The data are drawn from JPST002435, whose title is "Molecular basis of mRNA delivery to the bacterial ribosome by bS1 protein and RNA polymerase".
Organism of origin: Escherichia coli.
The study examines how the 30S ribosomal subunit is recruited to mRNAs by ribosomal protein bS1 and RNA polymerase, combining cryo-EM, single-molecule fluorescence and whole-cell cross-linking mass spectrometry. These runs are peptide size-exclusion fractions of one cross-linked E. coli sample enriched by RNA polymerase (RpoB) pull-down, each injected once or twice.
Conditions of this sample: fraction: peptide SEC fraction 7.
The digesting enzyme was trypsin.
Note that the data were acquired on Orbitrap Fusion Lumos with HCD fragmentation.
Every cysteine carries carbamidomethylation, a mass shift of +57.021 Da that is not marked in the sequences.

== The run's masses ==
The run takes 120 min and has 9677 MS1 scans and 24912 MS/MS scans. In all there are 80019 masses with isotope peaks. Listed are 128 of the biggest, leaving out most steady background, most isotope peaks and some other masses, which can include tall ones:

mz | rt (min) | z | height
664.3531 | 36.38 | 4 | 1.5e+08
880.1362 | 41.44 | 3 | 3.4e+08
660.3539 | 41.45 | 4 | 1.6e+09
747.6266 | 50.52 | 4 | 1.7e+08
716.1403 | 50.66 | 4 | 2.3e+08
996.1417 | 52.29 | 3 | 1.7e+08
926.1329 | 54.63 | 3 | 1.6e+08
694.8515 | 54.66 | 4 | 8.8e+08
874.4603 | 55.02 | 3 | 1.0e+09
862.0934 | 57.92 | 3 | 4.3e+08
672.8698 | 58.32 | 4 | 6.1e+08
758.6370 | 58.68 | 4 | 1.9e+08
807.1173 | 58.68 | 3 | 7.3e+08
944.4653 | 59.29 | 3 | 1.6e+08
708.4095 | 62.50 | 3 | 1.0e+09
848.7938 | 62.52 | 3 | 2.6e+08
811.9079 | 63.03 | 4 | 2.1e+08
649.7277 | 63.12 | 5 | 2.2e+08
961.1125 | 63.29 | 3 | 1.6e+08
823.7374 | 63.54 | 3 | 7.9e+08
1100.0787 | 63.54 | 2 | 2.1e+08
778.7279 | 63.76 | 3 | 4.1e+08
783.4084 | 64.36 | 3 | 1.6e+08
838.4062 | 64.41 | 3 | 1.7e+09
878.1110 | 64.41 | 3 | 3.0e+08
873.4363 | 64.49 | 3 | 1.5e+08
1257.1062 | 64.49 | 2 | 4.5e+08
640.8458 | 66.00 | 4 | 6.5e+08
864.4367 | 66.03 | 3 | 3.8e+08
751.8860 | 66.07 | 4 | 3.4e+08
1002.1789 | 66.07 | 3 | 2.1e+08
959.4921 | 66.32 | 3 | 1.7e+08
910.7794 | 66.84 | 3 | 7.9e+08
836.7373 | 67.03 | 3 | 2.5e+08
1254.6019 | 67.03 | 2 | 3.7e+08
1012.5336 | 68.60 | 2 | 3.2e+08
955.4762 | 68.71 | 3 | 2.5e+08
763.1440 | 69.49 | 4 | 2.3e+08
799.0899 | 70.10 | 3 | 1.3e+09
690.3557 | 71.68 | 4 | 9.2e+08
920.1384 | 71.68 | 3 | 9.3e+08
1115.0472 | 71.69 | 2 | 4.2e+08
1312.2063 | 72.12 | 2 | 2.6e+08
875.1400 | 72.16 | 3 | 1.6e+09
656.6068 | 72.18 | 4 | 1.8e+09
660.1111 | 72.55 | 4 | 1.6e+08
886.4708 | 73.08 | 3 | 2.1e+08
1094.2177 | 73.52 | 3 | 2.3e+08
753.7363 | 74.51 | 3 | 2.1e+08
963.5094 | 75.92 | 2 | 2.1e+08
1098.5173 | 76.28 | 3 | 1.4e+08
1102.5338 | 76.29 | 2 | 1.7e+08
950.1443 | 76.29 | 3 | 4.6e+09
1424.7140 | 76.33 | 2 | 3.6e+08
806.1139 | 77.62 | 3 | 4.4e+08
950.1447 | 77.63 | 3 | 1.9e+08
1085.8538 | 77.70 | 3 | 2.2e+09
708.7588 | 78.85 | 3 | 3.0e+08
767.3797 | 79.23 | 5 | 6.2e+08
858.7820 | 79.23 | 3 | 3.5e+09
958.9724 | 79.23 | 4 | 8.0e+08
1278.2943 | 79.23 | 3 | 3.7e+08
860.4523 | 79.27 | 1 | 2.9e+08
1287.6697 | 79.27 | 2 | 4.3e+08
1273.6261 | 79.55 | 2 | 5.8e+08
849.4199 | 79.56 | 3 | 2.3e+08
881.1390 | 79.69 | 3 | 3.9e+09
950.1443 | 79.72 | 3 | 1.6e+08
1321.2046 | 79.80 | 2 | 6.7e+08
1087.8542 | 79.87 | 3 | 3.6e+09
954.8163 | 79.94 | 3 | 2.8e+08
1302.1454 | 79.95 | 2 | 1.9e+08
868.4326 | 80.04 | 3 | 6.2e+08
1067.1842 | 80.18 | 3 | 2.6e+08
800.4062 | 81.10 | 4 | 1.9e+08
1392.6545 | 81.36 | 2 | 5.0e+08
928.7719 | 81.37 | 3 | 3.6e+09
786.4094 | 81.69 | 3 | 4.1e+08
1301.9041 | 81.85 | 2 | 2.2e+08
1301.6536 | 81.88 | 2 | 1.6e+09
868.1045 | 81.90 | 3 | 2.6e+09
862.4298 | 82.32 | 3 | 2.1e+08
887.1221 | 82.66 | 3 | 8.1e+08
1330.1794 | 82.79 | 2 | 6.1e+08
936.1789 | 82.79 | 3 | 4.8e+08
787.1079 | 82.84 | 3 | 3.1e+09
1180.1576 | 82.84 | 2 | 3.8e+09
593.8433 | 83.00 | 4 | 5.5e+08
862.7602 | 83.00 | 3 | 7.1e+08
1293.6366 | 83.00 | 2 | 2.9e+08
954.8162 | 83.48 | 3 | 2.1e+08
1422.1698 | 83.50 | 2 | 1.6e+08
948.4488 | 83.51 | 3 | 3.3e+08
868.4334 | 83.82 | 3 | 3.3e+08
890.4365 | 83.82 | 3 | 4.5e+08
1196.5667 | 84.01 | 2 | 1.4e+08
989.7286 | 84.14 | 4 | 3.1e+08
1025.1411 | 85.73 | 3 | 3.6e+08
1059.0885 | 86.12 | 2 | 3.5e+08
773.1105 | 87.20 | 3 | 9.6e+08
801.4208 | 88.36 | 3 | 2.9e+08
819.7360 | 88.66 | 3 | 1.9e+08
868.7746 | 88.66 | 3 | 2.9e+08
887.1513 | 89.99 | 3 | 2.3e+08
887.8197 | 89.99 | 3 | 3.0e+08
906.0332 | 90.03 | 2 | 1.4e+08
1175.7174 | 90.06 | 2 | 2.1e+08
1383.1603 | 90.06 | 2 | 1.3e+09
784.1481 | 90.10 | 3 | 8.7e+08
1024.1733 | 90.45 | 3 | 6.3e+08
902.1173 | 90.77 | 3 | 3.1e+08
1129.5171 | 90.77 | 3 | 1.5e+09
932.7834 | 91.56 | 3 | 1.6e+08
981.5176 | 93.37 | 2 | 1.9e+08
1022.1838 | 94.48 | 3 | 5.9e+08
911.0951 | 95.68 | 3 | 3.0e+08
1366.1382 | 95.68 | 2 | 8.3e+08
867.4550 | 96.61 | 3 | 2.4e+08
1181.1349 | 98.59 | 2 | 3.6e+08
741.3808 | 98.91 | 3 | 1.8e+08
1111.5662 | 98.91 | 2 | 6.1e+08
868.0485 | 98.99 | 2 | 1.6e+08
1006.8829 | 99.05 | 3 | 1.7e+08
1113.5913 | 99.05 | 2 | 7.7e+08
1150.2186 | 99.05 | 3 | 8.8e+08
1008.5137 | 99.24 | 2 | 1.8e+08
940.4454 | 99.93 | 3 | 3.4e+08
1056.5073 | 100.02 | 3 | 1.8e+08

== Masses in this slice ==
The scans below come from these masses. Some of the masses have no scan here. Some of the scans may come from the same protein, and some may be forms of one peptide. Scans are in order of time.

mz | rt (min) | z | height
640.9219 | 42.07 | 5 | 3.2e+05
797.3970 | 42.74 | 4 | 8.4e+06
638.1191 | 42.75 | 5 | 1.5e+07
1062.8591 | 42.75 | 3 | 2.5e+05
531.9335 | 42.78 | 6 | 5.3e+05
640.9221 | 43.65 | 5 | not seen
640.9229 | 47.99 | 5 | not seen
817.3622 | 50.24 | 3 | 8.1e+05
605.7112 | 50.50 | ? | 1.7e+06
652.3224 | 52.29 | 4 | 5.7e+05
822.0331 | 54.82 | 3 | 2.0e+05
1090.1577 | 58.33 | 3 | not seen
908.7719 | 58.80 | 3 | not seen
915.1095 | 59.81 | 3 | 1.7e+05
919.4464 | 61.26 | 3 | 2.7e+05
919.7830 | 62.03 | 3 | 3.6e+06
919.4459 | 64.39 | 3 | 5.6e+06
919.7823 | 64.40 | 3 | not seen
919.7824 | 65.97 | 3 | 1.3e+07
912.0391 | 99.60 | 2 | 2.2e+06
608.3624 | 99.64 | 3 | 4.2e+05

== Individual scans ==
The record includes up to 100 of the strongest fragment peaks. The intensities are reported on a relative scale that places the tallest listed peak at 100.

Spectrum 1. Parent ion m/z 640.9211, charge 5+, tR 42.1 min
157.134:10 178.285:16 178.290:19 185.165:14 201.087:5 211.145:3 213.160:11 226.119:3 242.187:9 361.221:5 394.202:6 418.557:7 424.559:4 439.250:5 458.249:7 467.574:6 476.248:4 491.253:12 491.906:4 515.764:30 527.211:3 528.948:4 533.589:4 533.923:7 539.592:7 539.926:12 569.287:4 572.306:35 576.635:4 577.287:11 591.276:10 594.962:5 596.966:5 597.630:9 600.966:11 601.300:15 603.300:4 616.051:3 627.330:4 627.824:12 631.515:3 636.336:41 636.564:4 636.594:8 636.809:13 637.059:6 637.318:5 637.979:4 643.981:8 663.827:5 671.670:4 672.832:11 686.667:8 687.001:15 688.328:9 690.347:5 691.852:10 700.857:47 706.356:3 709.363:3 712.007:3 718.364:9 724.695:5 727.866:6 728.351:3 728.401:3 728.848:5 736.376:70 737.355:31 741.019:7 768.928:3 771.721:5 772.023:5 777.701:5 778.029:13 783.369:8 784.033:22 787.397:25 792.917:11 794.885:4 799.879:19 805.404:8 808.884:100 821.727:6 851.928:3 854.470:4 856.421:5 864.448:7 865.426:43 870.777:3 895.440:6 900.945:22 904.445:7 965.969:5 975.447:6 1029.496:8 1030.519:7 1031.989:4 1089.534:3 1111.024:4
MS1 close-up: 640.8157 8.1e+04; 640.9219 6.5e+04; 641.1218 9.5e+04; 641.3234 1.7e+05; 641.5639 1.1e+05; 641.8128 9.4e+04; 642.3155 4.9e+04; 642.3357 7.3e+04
Top candidate: ELSHKLDHEPSAEE[Methyl]IAEQLDKPVDDVSR [strong, 90%]
What each peak is: 808.884 b14²⁺ | 736.376 y13²⁺ | 700.857 y12²⁺ | 865.426 b15²⁺ | 636.336 y11²⁺ | 572.306 y10²⁺ | 737.355 b13²⁺ | 515.764 y9²⁺ | 787.397 y7 | 900.945 b16²⁺ | 799.879 b14-H2O²⁺ | 601.300 b16³⁺ M+1 | 687.001 b18³⁺ M+1 | 627.824 y11-NH3²⁺ | 539.926 b14³⁺ M+1 | 491.253 y13³⁺ | 792.917 y14²⁺ | 577.287 b15³⁺ | 672.832 b12²⁺ | 600.966 b16³⁺ | 691.852 y12-H2O²⁺ | 591.276 y5 | 242.187 int(KL) | 643.981 b17³⁺ | 1029.496 b18²⁺ | 805.404 b21³⁺ | 686.667 b18³⁺ | 539.592 b14³⁺ | 864.448 y15²⁺ | 1030.519 y9 | 458.249 y8²⁺ | 467.574 y12³⁺ | 727.866 y13-NH3²⁺ | 394.202 y7²⁺ | 856.421 b15-H2O²⁺ | 637.318 b11²⁺ | 690.347 y6 | 201.087 int(AE) | 728.848 b13-NH3²⁺ | 361.221 y3 | 663.827 b12-H2O²⁺ | 476.248 y4 | 424.559 y11³⁺ | 491.906 b13³⁺ | 627.330 y11-H2O²⁺ | 576.635 y15³⁺ | 528.948 y14³⁺ | 870.777 b23³⁺ | 728.351 b13-H2O²⁺ | 1089.534 b9

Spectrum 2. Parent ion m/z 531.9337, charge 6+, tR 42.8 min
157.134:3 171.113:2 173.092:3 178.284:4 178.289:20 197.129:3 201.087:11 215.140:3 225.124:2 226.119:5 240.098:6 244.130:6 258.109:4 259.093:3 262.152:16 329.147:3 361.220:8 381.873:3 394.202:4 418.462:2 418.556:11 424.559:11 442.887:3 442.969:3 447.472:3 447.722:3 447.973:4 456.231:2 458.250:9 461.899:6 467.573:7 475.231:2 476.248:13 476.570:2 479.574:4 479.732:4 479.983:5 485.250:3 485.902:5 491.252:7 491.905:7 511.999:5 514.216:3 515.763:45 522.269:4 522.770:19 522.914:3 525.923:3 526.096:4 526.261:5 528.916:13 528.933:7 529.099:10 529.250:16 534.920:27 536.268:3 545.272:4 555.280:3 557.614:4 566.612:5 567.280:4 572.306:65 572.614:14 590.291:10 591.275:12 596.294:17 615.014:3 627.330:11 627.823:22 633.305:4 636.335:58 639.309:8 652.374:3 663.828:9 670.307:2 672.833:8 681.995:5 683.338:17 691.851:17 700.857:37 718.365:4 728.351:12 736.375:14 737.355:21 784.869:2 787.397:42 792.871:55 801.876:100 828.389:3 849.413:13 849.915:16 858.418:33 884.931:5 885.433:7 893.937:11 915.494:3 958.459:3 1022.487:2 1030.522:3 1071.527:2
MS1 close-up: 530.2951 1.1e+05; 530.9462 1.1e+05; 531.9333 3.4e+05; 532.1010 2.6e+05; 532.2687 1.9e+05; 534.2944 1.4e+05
Compared with scan 1, this peptide measures about 14.01 Da lighter. Recurring here: that scan's y9²⁺, y10²⁺, y11²⁺, y11³⁺, y12²⁺, y12³⁺, y13²⁺ and y13³⁺. Shifted by that mass, divided by the ion's charge: scan 1's b14²⁺ to 801.876, b14³⁺ to 534.920, b15²⁺ to 858.418, b15³⁺ to 572.614, b16²⁺ to 893.937.
Top candidate: ELSHKLDHEPSAEEIAEQLDKPVDDVSR [very strong, 99%]
What each peak is: 801.876 b14²⁺ | 572.306 y10²⁺ | 636.335 y11²⁺ | 792.871 b14-H2O²⁺ | 515.763 y9²⁺ | 787.397 y7 | 700.857 y12²⁺ | 858.418 b15²⁺ | 534.920 b14³⁺ | 627.823 y11-NH3²⁺ | 737.355 b13²⁺ | 596.294 b16³⁺ | 691.851 y12-H2O²⁺ | 849.915 b15-H2O²⁺ M+1 | 262.152 y2 | 572.614 b15³⁺ | 736.375 y13²⁺ | 849.413 b15-H2O²⁺ | 476.248 y4 | 728.351 b13-H2O²⁺ | 591.275 y5 | 201.087 int(AE) | 424.559 y11³⁺ | 893.937 b16²⁺ | 627.330 y11-H2O²⁺ | 529.099 precursor-NH3⁶⁺ | 458.250 y8²⁺ | 663.828 b12-H2O²⁺ | 361.220 y3 | 639.309 b17³⁺ | 672.833 b12²⁺ | 885.433 b16-H2O²⁺ M+1 | 491.252 y13³⁺ | 467.573 y12³⁺ | 491.905 b13³⁺ | 528.933 precursor-H2O⁶⁺ | 240.098 int(EQ-H2O) | 244.130 int(DK) | 681.995 b18³⁺ | 884.931 b16-H2O²⁺ | 394.202 y7²⁺ | 258.109 int(EQ) | 545.272 b9²⁺ | 381.873 y10³⁺ | 215.140 a2 | 329.147 int(AEQ) | 1030.522 y9 | 915.494 y8 | 958.459 b17²⁺ | 197.129 int(PV) | 259.093 int(EE) | 173.092 int(AE-CO) | 514.216 int(PSAEE) | 536.268 b9-H2O²⁺ | 225.124 b2-H2O | 1071.527 b9-H2O | 1022.487 b18²⁺

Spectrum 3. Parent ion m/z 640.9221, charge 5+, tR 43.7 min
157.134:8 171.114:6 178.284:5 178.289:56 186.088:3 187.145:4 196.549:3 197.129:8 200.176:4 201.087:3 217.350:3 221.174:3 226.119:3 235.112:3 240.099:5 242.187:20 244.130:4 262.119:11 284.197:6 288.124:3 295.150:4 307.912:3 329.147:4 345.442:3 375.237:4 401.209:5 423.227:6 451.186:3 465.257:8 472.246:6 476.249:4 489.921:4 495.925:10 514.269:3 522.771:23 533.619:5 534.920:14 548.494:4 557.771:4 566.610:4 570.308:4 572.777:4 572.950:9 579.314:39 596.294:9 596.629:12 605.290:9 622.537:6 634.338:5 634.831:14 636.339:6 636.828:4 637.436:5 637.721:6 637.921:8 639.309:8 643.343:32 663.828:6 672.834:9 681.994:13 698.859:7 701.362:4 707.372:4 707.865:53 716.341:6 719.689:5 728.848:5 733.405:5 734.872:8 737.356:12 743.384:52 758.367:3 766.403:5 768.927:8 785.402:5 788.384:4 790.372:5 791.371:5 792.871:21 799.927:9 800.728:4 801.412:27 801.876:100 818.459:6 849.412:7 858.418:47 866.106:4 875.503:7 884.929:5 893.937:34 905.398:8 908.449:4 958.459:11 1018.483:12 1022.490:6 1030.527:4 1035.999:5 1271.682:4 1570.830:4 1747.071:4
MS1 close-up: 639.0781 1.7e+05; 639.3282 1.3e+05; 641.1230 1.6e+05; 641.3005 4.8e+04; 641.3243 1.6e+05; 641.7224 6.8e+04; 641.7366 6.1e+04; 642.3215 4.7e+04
Top candidate: unidentified

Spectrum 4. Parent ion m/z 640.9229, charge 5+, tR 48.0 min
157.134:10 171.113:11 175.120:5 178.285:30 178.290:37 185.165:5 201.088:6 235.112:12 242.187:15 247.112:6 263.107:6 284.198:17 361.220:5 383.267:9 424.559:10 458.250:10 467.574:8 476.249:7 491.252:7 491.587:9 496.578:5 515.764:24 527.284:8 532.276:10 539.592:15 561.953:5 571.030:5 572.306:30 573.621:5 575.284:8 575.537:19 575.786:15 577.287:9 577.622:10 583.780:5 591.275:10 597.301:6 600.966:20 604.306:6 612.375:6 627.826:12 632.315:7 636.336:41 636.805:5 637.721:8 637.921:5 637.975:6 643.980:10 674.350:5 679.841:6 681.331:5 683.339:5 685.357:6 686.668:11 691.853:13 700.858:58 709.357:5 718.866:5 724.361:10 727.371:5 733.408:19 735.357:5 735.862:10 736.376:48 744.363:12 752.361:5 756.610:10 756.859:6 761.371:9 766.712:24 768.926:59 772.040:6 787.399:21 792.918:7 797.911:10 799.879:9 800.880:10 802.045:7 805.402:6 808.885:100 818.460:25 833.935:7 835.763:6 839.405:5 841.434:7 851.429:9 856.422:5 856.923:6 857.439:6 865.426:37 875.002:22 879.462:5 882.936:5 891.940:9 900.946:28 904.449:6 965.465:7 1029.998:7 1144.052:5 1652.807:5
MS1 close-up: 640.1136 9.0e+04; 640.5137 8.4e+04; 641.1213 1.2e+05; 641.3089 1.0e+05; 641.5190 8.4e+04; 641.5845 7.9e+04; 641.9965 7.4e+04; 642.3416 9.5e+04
Top candidate: ELSHKLDHE[Methyl]PSAEEIAEQLDKPVDDVSR [very weak, 30%]; E[Methyl]LSHKLDHEPSAEEIAEQLDKPVDDVSR [very weak, 30%]; ELSHKLD[Methyl]HEPSAEEIAEQLDKPVDDVSR [very weak, 15%]; something else [very weak, 25%]
What each peak is, assuming the first: 808.885 b14²⁺ | 700.858 y12²⁺ | 736.376 y13²⁺ | 636.336 y11²⁺ | 865.426 b15²⁺ | 572.306 y10²⁺ | 900.946 b16²⁺ | 515.764 y9²⁺ | 787.399 y7 | 600.966 b16³⁺ | 242.187 int(KL) | 539.592 b14³⁺ | 691.853 y12-H2O²⁺ | 744.363 b13²⁺ | 627.826 y11-NH3²⁺ | 686.668 b18³⁺ | 643.980 b17³⁺ | 577.622 b15³⁺ M+1 | 591.275 y5 | 424.559 y11³⁺ | 724.361 b19³⁺ | 458.250 y8²⁺ | 799.879 b14-H2O²⁺ | 491.587 y13³⁺ M+1 | 577.287 b15³⁺ | 891.940 b16-H2O²⁺ | 467.574 y12³⁺ | 792.918 y14²⁺ | 476.249 y4 | 491.252 y13³⁺ | 965.465 b17²⁺ | 805.402 b21³⁺ | 857.439 y15²⁺ | 679.841 b12²⁺ | 201.088 int(AE) | 856.923 b15-H2O²⁺ M+1 | 727.371 y13-H2O²⁺ | 175.120 y1 | 361.220 y3 | 496.578 b13³⁺ | 856.422 b15-H2O²⁺ | 735.357 b13-H2O²⁺

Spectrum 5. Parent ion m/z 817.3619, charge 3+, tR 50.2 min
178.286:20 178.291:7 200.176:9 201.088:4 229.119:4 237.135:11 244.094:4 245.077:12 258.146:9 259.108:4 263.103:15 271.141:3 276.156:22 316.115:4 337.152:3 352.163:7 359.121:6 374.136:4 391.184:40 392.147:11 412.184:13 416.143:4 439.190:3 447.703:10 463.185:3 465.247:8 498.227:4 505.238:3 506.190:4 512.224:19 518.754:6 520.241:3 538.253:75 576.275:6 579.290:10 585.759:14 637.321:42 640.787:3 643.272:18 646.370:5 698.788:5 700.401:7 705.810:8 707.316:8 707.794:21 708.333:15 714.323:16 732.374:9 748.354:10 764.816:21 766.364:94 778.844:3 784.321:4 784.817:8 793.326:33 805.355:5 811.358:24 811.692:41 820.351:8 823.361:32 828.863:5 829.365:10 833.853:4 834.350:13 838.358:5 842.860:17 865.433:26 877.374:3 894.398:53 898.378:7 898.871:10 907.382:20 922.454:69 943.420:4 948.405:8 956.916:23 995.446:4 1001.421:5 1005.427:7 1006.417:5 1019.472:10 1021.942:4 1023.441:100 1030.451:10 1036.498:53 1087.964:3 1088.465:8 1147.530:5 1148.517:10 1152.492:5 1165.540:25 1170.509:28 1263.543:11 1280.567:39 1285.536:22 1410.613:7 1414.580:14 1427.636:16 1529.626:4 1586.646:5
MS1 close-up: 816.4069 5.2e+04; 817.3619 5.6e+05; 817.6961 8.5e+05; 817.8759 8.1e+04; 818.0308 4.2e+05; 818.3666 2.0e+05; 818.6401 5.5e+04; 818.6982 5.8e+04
Top candidate: VHDLNEDAEFDENGVEVFDEK [very strong, 99%]
What each peak is: 1023.441 b9 | 766.364 y6 | 538.253 y4 | 922.454 y8 | 894.398 b8 | 1036.498 y9 | 637.321 y5 | 811.692 precursor-NH3³⁺ | 391.184 y3 | 1280.567 y11 | 793.326 b14²⁺ | 823.361 b7 | 1170.509 b10 | 865.433 y7 | 1165.540 y10 | 811.358 precursor-H2O³⁺ | 956.916 b17²⁺ | 1285.536 b11 | 276.156 y2 | 707.794 b12²⁺ | 764.816 b13²⁺ | 907.382 b16²⁺ | 512.224 b9²⁺ | 643.272 b11²⁺ | 842.860 b15²⁺ | 714.323 y12²⁺ | 1427.636 y12 | 263.103 int(FD) | 708.333 b6 | 1414.580 b12 | 585.759 b10²⁺ | 412.184 b7²⁺ | 834.350 b15-NH3²⁺ | 245.077 int(ED) | 237.135 b2 | 1263.543 y11-NH3 | 392.147 int(EFD) | 1030.451 b18²⁺ | 579.290 b5 | 748.354 y6-H2O | 898.871 b16-NH3²⁺ | 1148.517 y10-NH3 | 1019.472 y9-NH3 | 447.703 b8²⁺ | 258.146 y2-H2O | 465.247 b4 | 705.810 y12-NH3²⁺ | 948.405 b17-NH3²⁺ | 1088.465 b19²⁺ M+1 | 784.817 b14-NH3²⁺ | 352.163 b3 | 1410.613 y12-NH3 | 898.378 b16-H2O²⁺ | 1005.427 b9-H2O | 518.754 y9²⁺ | 359.121 int(NED) | 805.355 b7-H2O | 1147.530 y10-H2O | 1006.417 b9-NH3 | 1152.492 b20²⁺ | 698.788 b12-H2O²⁺ | 784.321 b14-H2O²⁺ | 244.094 int(NE) | 833.853 b15-H2O²⁺ | 229.119 int(DL) | 995.446 a9 | 374.136 int(EFD-H2O) | 416.143 int(DENG) | 316.115 int(EDA) | 201.088 int(AE) | 1021.942 b18-NH3²⁺ | 506.190 int(FDEN) | 439.190 b8-NH3²⁺ | 877.374 b8-NH3 | 463.185 int(DAEF) | 520.241 y4-H2O | 778.844 y13²⁺ | 271.141 int(NGV) | 1087.964 b19²⁺ | 640.787 y11²⁺

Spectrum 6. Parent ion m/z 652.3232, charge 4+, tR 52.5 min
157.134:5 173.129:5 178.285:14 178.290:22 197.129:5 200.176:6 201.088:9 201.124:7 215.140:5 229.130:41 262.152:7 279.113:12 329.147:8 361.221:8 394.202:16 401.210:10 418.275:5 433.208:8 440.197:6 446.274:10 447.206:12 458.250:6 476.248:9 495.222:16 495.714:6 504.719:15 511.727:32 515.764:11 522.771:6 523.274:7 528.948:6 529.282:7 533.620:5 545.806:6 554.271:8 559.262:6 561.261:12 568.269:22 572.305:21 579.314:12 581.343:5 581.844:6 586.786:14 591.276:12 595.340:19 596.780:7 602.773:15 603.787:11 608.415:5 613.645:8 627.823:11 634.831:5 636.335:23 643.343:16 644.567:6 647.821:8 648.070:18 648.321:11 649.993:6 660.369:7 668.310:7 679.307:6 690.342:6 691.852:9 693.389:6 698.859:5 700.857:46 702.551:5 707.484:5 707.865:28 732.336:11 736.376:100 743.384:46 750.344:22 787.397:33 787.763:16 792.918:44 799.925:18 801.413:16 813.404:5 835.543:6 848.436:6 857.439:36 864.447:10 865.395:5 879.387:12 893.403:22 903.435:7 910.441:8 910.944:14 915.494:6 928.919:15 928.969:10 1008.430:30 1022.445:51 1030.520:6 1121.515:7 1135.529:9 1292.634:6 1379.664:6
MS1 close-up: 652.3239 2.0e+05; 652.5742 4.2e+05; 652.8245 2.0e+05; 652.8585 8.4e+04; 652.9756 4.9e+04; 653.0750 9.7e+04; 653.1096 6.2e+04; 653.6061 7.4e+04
Top candidate: LDHEPSAE[Methyl]EIAEQLDKPVDDVSR [weak, 50%]; LDHEPSAEEIAE[Methyl]QLDKPVDDVSR [very weak, 20%]; LDHEPSAEE[Methyl]IAEQLDKPVDDVSR [very weak, 20%]
What each peak is, assuming the first: 736.376 y13²⁺ | 1022.445 b9 | 700.857 y12²⁺ | 792.918 y14²⁺ | 857.439 y15²⁺ | 787.397 y7 | 511.727 b9²⁺ | 636.335 y11²⁺ | 568.269 b10²⁺ | 893.403 b8 | 750.344 b7 | 572.305 y10²⁺ | 648.070 precursor-NH3⁴⁺ | 394.202 y7²⁺ | 495.222 b4 | 910.944 b16²⁺ M+1 | 591.276 y5 | 447.206 b8²⁺ | 732.336 b13²⁺ | 603.787 b11²⁺ | 515.764 y9²⁺ | 627.823 y11-NH3²⁺ | 648.321 precursor-NH3⁴⁺ M+1 | 928.969 y16²⁺ | 201.088 int(AE) | 476.248 y4 | 1135.529 b10 | 691.852 y12-H2O²⁺ | 647.821 precursor-H2O⁴⁺ | 329.147 int(AEQ) | 910.441 b16²⁺ | 361.221 y3 | 529.282 y14³⁺ M+1 | 262.152 y2 | 668.310 b12²⁺ | 201.124 a2 | 458.250 y8²⁺ | 679.307 b6 | 915.494 y8 | 848.436 y15-H2O²⁺ | 559.262 b10-H2O²⁺ | 690.342 y6 | 1030.520 y9 | 528.948 y14³⁺ | 197.129 int(PV)

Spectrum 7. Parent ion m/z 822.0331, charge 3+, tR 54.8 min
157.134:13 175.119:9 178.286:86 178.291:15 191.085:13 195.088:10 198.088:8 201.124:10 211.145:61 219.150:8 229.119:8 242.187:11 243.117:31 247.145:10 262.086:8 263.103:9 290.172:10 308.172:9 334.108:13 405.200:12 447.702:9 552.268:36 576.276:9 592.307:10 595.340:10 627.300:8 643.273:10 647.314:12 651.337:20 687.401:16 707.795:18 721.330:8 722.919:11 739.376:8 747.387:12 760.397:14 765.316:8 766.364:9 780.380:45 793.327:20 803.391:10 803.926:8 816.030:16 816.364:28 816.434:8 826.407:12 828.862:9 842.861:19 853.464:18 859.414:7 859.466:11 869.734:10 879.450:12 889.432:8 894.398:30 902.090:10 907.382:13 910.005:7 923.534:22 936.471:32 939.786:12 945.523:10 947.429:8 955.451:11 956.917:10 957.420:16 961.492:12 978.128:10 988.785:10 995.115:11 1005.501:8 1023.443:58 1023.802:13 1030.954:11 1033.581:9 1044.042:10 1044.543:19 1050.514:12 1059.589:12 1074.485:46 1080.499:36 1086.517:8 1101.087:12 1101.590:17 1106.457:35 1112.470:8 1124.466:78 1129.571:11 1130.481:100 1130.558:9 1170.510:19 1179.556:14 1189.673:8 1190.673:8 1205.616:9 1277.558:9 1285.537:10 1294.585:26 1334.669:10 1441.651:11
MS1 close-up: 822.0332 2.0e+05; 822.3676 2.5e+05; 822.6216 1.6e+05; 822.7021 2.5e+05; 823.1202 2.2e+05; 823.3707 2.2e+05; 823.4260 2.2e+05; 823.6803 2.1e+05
Against scan 5, the neutral mass is about 14.01 Da heavier. Shared peaks include scan 5's b10, b11, b11²⁺, b12²⁺, b14²⁺, b15²⁺, b16²⁺ and b17²⁺. Moved by the same mass: that scan's y2 to 290.172, y3 to 405.200, y4 to 552.268, y5 to 651.337, y6 to 780.380.
Top candidate: VHDLNEDAEFDENGVEVFDE[Methyl]K [strong, 85%]; something else [very weak, 15%]
What each peak is: 1023.443 b9 | 780.380 y6 | 552.268 y4 | 936.471 y8 | 894.398 b8 | 816.364 precursor-NH3³⁺ | 1294.585 y11 | 651.337 y5 | 793.327 b14²⁺ | 842.861 b15²⁺ | 1170.510 b10 | 707.795 b12²⁺ | 957.420 b17²⁺ M+1 | 816.030 precursor-H2O³⁺ | 1179.556 y10 | 907.382 b16²⁺ | 405.200 y3 | 1050.514 y9 | 879.450 y7 | 1441.651 y12 | 956.917 b17²⁺ | 643.273 b11²⁺ | 1285.537 b11 | 290.172 y2 | 1277.558 y11-NH3 | 447.702 b8²⁺ | 721.330 y12²⁺

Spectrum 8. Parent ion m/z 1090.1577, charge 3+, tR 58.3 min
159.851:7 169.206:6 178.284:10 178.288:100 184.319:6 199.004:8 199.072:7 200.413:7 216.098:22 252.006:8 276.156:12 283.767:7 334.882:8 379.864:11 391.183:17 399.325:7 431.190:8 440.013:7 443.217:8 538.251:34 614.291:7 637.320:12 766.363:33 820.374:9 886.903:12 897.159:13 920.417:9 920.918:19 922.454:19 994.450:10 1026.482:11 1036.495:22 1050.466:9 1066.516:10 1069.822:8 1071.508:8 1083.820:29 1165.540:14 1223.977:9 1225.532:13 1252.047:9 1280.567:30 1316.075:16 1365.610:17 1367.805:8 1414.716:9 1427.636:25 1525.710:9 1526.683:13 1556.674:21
Against scan 5, the neutral mass is about 818.39 Da heavier. Shared peaks include that scan's y4, y5, y6, y8, y9, y10, y11 and y12. Shifted by that mass, divided by the ion's charge: that scan's b15²⁺ to 1252.047 (b22²⁺ here).
Top candidate: M[Oxidation]SQNTLKVHDLNEDAEFDENGVEVFDEK [strong, 90%]
What each peak is: 538.251 y4 | 766.363 y6 | 1280.567 y11 | 1427.636 y12 | 1036.495 y9 | 1556.674 y13 | 922.454 y8 | 391.183 y3 | 1165.540 y10 | 1225.532 y21²⁺ | 276.156 y2 | 637.320 y5 | 1252.047 b22²⁺ | 431.190 int(SQNT)

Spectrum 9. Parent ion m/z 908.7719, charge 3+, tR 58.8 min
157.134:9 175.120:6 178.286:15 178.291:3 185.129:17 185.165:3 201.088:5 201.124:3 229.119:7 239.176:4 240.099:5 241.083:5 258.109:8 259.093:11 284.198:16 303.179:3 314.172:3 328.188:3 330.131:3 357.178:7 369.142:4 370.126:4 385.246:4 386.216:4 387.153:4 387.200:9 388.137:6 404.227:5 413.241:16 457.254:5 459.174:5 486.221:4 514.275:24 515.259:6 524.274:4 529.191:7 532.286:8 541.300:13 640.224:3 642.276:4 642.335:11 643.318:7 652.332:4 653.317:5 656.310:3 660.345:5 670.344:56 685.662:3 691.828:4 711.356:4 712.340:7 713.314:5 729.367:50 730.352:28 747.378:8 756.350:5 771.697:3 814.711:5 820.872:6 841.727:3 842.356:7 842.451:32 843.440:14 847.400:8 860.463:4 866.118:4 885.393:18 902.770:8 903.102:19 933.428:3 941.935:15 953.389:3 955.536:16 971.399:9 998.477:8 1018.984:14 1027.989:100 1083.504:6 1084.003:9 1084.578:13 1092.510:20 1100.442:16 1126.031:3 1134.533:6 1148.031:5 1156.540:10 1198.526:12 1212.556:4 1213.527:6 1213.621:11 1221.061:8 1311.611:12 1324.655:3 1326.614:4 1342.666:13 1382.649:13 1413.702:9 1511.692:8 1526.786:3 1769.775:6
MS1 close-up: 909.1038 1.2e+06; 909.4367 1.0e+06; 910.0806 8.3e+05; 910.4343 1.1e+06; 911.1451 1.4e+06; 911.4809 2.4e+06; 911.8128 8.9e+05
Top candidate: no confident match

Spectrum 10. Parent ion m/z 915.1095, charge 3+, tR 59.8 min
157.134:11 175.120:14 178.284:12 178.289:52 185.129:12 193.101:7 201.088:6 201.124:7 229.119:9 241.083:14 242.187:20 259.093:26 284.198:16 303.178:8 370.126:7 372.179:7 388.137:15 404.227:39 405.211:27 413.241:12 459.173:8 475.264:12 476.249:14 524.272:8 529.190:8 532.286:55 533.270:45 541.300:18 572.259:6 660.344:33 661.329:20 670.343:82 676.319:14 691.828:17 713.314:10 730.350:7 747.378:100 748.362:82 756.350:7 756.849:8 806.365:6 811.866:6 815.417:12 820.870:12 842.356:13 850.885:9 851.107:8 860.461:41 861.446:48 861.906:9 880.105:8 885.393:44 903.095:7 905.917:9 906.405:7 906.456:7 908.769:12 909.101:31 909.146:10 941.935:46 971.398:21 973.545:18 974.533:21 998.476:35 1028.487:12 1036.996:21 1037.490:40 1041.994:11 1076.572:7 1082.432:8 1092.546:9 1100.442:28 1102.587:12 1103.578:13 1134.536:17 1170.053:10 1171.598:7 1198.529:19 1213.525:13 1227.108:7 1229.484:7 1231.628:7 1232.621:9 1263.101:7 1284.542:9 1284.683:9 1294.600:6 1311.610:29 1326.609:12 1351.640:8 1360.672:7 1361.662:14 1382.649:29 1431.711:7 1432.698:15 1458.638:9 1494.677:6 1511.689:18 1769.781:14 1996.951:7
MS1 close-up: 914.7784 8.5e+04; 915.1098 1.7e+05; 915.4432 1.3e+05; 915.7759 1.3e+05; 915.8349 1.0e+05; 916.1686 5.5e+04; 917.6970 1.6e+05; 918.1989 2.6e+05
Top candidate: ALVEQEPSDNDLAEEELLSQGATQR selected as M+1 [strong, 90%]
What each peak is: 747.378 y7 | 670.343 b6 | 532.286 y5 | 860.461 y8 | 1037.490 y19²⁺ M+1 | 404.227 y3 | 660.344 y6 | 909.101 precursor-NH3³⁺ | 1382.649 b13 | 1311.610 b12 | 259.093 int(EE) | 1036.996 y19²⁺ | 1198.529 b11 | 973.545 y9 | 1511.689 b14 | 541.300 b5 | 284.198 b3 | 388.137 int(EEE) | 1769.781 b16 | 175.120 y1 | 241.083 int(EE-H2O) | 413.241 b4 | 1028.487 y19-NH3²⁺ | 908.769 precursor-H2O³⁺ | 185.129 b2 | 475.264 y4 | 1102.587 y10 | 157.134 a2 | 1232.621 y11 M+1 | 229.119 int(VE) | 529.190 int(PSDND) | 303.178 y2 | 524.272 b5-NH3 | 459.173 int(AEEE) | 372.179 int(EEL) | 1360.672 y12 | 1431.711 y13 | 201.124 int(LS) | 1231.628 y11 | 370.126 int(EEE-H2O) | 730.350 y7-NH3 | 201.088 int(AE) | 1494.677 b14-NH3

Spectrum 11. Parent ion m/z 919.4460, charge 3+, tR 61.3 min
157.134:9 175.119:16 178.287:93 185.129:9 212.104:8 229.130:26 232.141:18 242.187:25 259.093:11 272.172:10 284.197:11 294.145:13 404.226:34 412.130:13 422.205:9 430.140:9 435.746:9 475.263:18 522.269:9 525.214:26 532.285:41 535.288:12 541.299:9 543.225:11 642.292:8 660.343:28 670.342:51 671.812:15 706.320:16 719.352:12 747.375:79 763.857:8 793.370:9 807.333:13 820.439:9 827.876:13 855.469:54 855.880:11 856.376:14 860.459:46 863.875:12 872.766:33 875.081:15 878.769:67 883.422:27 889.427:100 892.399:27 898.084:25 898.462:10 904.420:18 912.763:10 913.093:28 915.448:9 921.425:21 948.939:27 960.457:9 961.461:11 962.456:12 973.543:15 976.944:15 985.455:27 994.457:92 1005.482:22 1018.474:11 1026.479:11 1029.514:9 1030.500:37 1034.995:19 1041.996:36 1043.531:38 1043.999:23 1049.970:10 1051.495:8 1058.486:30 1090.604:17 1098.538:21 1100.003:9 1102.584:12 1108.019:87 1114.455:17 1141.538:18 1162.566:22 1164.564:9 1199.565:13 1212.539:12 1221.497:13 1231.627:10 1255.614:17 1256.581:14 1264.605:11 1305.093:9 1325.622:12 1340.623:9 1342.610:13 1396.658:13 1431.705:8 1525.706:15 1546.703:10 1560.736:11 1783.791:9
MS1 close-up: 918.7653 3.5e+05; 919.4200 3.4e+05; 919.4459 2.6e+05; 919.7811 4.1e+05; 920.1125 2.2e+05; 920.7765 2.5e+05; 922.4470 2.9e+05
Top candidate: no peptide assigned

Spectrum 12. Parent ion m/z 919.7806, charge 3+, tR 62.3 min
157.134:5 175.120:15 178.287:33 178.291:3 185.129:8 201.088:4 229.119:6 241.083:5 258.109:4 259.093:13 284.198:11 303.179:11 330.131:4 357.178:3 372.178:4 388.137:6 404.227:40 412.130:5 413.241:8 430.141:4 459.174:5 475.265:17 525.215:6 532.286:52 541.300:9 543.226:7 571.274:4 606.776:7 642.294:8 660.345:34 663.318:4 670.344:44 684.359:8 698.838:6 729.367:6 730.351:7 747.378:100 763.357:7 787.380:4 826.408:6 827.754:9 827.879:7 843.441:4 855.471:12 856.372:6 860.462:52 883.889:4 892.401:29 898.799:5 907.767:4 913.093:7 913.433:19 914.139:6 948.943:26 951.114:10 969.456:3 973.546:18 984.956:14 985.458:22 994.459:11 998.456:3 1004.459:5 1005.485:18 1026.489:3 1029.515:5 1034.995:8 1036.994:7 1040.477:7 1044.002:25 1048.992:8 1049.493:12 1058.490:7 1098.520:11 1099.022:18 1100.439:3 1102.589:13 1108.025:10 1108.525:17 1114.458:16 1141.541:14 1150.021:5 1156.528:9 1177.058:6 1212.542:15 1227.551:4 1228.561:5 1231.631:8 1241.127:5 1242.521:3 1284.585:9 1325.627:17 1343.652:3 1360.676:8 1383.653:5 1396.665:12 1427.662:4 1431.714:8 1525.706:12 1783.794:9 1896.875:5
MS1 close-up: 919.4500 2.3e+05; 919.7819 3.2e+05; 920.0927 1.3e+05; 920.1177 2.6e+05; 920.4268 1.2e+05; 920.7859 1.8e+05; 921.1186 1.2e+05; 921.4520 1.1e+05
Top candidate: not identified

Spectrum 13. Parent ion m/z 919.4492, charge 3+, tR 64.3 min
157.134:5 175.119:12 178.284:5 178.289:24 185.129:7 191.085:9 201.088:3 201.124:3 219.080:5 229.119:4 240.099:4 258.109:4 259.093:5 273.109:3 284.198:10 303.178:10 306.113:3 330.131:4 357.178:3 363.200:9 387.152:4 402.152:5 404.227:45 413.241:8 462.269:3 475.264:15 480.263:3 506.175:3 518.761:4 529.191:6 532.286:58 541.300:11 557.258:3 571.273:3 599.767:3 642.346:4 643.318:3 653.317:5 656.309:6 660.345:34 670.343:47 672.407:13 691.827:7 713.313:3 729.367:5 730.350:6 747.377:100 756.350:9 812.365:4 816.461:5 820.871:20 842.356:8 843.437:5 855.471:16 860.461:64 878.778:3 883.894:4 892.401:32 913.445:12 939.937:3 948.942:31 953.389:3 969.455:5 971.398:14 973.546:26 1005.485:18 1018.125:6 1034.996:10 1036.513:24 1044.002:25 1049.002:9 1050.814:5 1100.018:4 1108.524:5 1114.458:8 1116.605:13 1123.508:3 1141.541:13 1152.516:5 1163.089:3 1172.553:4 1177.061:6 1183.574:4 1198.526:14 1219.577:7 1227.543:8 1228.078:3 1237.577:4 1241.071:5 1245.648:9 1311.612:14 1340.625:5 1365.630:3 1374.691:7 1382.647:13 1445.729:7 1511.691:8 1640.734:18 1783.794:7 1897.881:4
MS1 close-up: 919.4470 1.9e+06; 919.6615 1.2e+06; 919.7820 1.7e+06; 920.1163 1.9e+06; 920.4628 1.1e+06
Top candidate: ALVEQEPSDNDLAEEE[Methyl]LLSQGATQR [strong, 90%]
What each peak is: 747.377 y7 | 860.461 y8 | 532.286 y5 | 670.343 b6 | 404.227 y3 | 660.345 y6 | 973.546 y9 | 1044.002 y19²⁺ | 1640.734 b15 | 475.264 y4 | 1198.526 b11 | 1311.612 b12 | 1116.605 y10 | 1382.647 b13 | 175.119 y1 | 913.445 precursor-H2O³⁺ | 541.300 b5 | 303.178 y2 | 284.198 b3 | 1034.996 y19-H2O²⁺ | 1245.648 y11 | 413.241 b4 | 1511.691 b14 | 1374.691 y12 | 185.129 b2 | 1445.729 y13 | 1783.794 b16 | 529.191 int(PSDND) | 730.350 y7-NH3 | 729.367 y7-H2O | 843.437 y8-NH3 | 1108.524 y20²⁺ | 259.093 int(EE) | 969.455 b9 | 157.134 a2 | 402.152 int(EEE[Methyl]) | 653.317 b6-NH3 | 1172.553 y21²⁺ | 258.109 int(EQ) | 229.119 int(VE) | 330.131 int(AEE) | 642.346 a6 | 387.152 int(EQE) | 1100.018 y20-NH3²⁺ | 240.099 int(EQ-H2O) | 201.088 int(AE) | 643.318 y6-NH3 | 273.109 int(EE[Methyl]) | 1228.078 y22-H2O²⁺ | 357.178 int(VEQ) | 1365.630 b13-NH3 | 201.124 int(LS)

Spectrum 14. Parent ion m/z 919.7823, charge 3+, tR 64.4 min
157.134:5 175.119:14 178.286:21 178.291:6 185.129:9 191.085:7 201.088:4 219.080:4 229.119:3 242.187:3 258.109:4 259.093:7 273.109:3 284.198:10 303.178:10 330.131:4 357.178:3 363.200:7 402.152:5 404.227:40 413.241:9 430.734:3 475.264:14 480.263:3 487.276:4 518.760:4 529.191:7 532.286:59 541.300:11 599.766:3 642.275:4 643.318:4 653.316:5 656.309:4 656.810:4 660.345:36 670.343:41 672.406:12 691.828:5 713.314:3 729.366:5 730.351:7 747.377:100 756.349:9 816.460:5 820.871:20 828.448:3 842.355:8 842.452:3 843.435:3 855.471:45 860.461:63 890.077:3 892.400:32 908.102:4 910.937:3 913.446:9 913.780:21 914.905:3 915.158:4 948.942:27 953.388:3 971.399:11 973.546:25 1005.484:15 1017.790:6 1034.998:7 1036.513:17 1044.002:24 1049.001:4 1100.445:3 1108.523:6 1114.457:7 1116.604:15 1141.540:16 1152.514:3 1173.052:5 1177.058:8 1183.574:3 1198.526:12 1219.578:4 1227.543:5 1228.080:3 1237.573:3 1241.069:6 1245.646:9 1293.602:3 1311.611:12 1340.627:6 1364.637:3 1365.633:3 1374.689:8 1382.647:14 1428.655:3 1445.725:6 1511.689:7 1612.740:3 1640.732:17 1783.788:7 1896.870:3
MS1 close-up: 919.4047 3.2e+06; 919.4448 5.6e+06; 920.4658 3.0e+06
Top candidate: ALVEEEPSDNDLAEEE[Methyl]LLSQGATQR [strong, 90%]
What each peak is: 747.377 y7 | 860.461 y8 | 532.286 y5 | 404.227 y3 | 660.345 y6 | 973.546 y9 | 1044.002 y19²⁺ | 913.780 precursor-H2O³⁺ | 1116.604 y10 | 475.264 y4 | 175.119 y1 | 284.198 b3 | 303.178 y2 | 185.129 b2 | 1245.646 y11 | 413.241 b4 | 1374.689 y12 | 529.191 int(PSDND) | 259.093 int(EE) | 730.351 y7-NH3 | 1034.998 y19-H2O²⁺ | 1445.725 y13 | 1108.523 y20²⁺ | 402.152 int(EEE[Methyl]) | 729.366 y7-H2O | 157.134 a2 | 1173.052 y21²⁺ | 653.316 b6-H2O | 201.088 int(AE) | 330.131 int(AEE) | 643.318 y6-NH3 | 642.275 int(PSDNDL) | 487.276 y9²⁺ | 843.435 y8-NH3 | 430.734 y8²⁺ | 229.119 int(VE) | 842.452 y8-H2O | 1365.633 b13-H2O | 1237.573 y22²⁺ | 273.109 int(EE[Methyl])

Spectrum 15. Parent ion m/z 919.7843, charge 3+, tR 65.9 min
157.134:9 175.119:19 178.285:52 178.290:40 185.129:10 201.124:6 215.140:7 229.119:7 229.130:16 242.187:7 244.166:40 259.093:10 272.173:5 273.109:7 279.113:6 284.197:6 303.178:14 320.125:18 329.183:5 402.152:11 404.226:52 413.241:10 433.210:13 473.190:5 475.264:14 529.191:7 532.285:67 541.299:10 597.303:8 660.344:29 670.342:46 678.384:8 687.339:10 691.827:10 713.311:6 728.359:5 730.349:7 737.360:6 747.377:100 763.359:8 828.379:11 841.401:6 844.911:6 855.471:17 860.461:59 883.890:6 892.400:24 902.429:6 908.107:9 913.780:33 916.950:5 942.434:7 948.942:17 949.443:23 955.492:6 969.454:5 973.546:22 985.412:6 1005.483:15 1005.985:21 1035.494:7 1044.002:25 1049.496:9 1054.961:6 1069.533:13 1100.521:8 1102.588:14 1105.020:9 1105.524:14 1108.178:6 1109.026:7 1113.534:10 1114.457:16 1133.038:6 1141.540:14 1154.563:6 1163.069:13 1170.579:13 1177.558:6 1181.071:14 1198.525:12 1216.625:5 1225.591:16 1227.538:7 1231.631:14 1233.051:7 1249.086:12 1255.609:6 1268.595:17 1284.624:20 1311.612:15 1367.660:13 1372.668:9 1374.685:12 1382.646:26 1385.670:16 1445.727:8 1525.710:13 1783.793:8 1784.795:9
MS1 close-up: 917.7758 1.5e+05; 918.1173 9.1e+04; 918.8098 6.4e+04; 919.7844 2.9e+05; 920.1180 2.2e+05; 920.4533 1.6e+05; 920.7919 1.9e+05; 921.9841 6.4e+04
Same precursor as scan 14. A modification may sit on another residue here, which would move the fragments between the two sites. Shared peaks include scan 14's y5, y6, y7, y8, y9, y12, y13 and y19²⁺.
Top candidate: ALVEEEPSDNDLAE[Methyl]EELLSQGATQR [strong, 85%]; something else [very weak, 15%]
What each peak is: 747.377 y7 | 532.285 y5 | 860.461 y8 | 404.226 y3 | 913.780 precursor-H2O³⁺ | 660.344 y6 | 1044.002 y19²⁺ | 973.546 y9 | 175.119 y1 | 229.130 y4-H2O²⁺ | 475.264 y4 | 1231.631 y11 | 303.178 y2 | 1102.588 y10 | 1374.685 y12 | 402.152 int(E[Methyl]EE) | 413.241 b4 | 185.129 b2 | 157.134 a2 | 1445.727 y13 | 1035.494 y19-NH3²⁺ | 529.191 int(PSDND) | 730.349 y7-NH3 | 284.197 b3 | 329.183 int(LSQ) | 473.190 int(AE[Methyl]EE)

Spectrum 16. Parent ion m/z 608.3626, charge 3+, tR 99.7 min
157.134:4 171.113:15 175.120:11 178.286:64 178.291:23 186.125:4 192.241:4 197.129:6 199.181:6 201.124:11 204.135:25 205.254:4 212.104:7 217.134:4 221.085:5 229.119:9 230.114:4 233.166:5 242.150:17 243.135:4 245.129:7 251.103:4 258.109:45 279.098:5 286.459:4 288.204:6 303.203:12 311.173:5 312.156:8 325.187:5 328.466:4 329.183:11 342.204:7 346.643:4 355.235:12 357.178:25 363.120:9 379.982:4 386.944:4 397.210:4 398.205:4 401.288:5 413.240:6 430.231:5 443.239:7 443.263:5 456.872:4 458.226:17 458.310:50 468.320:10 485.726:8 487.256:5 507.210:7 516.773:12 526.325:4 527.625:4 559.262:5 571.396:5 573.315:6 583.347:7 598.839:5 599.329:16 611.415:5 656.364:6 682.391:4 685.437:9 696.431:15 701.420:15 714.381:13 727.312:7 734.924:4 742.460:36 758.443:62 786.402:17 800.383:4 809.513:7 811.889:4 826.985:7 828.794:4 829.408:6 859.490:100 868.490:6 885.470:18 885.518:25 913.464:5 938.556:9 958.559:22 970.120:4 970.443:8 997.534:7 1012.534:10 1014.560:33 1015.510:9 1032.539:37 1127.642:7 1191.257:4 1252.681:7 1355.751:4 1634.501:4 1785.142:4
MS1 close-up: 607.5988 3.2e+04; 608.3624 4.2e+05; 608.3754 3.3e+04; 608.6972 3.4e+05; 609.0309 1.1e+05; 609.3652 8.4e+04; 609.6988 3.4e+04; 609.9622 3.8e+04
Top candidate: GLALLDLIEE[Methyl]GNLGLIR [strong, 90%]
What each peak is: 458.310 y4 | 742.460 y7 | 1014.560 y9 | 885.518 y8 | 242.150 b3 | 696.431 b7 | 171.113 b2 | 355.235 b4 | 175.120 y1 | 468.320 b5 | 938.556 b9 | 685.437 y6 | 342.204 int(LLD) | 1127.642 y10 | 809.513 b8 | 583.347 b6 | 1252.681 b12 | 997.534 y9-NH3 | 826.985 y15²⁺ | 288.204 y2 | 413.240 int(ALLD) | 868.490 y8-NH3 | 571.396 y5 | 401.288 y3 | 443.263 y8²⁺ | 1355.751 y12 | 734.924 y13²⁺

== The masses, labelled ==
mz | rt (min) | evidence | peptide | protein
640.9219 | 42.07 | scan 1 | ELSHKLDHEPSAEE[Methyl]IAEQLDKPVDDVSR | rpoS
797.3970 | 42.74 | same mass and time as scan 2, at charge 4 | ELSHKLDHEPSAEEIAEQLDKPVDDVSR | rpoS
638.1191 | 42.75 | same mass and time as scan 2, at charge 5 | ELSHKLDHEPSAEEIAEQLDKPVDDVSR | rpoS
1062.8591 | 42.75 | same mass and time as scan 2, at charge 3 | ELSHKLDHEPSAEEIAEQLDKPVDDVSR | rpoS
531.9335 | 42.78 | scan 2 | ELSHKLDHEPSAEEIAEQLDKPVDDVSR | rpoS
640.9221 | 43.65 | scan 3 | unknown | -
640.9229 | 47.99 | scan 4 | ELSHKLDHE[Methyl]PSAEEIAEQLDKPVDDVSR (only a guess) | rpoS, if the peptide is right
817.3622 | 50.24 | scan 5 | VHDLNEDAEFDENGVEVFDEK | rpoS
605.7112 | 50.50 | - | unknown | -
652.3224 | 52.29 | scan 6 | LDHEPSAE[Methyl]EIAEQLDKPVDDVSR (site uncertain) | rpoS
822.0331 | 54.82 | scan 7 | VHDLNEDAEFDENGVEVFDE[Methyl]K | rpoS
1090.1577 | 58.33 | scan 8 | M[Oxidation]SQNTLKVHDLNEDAEFDENGVEVFDEK | rpoS
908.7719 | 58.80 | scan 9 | unknown | -
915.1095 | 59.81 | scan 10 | ALVEQEPSDNDLAEEELLSQGATQR selected as M+1 | rpoS
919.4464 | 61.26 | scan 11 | unknown | -
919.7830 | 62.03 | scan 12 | unknown | -
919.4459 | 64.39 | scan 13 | ALVEQEPSDNDLAEEE[Methyl]LLSQGATQR | rpoS
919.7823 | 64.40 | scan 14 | ALVEEEPSDNDLAEEE[Methyl]LLSQGATQR | rpoS (or a close relative)
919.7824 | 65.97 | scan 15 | ALVEEEPSDNDLAE[Methyl]EELLSQGATQR | rpoS (or a close relative)
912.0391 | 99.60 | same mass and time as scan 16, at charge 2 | GLALLDLIEE[Methyl]GNLGLIR | rpoS
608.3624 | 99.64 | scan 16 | GLALLDLIEE[Methyl]GNLGLIR | rpoS

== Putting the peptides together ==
- Scans 1, 2, 5, 6, 7, 8, 10, 13, 14, 15 and 16: 7 peptides of RNA polymerase sigma factor RpoS (rpoS, P13445). These scans cover residues 1-53, 113-129 and 184-211 of its 330 residues. 1 of the peptides could also come from a close relative. Scan 4 may belong here too.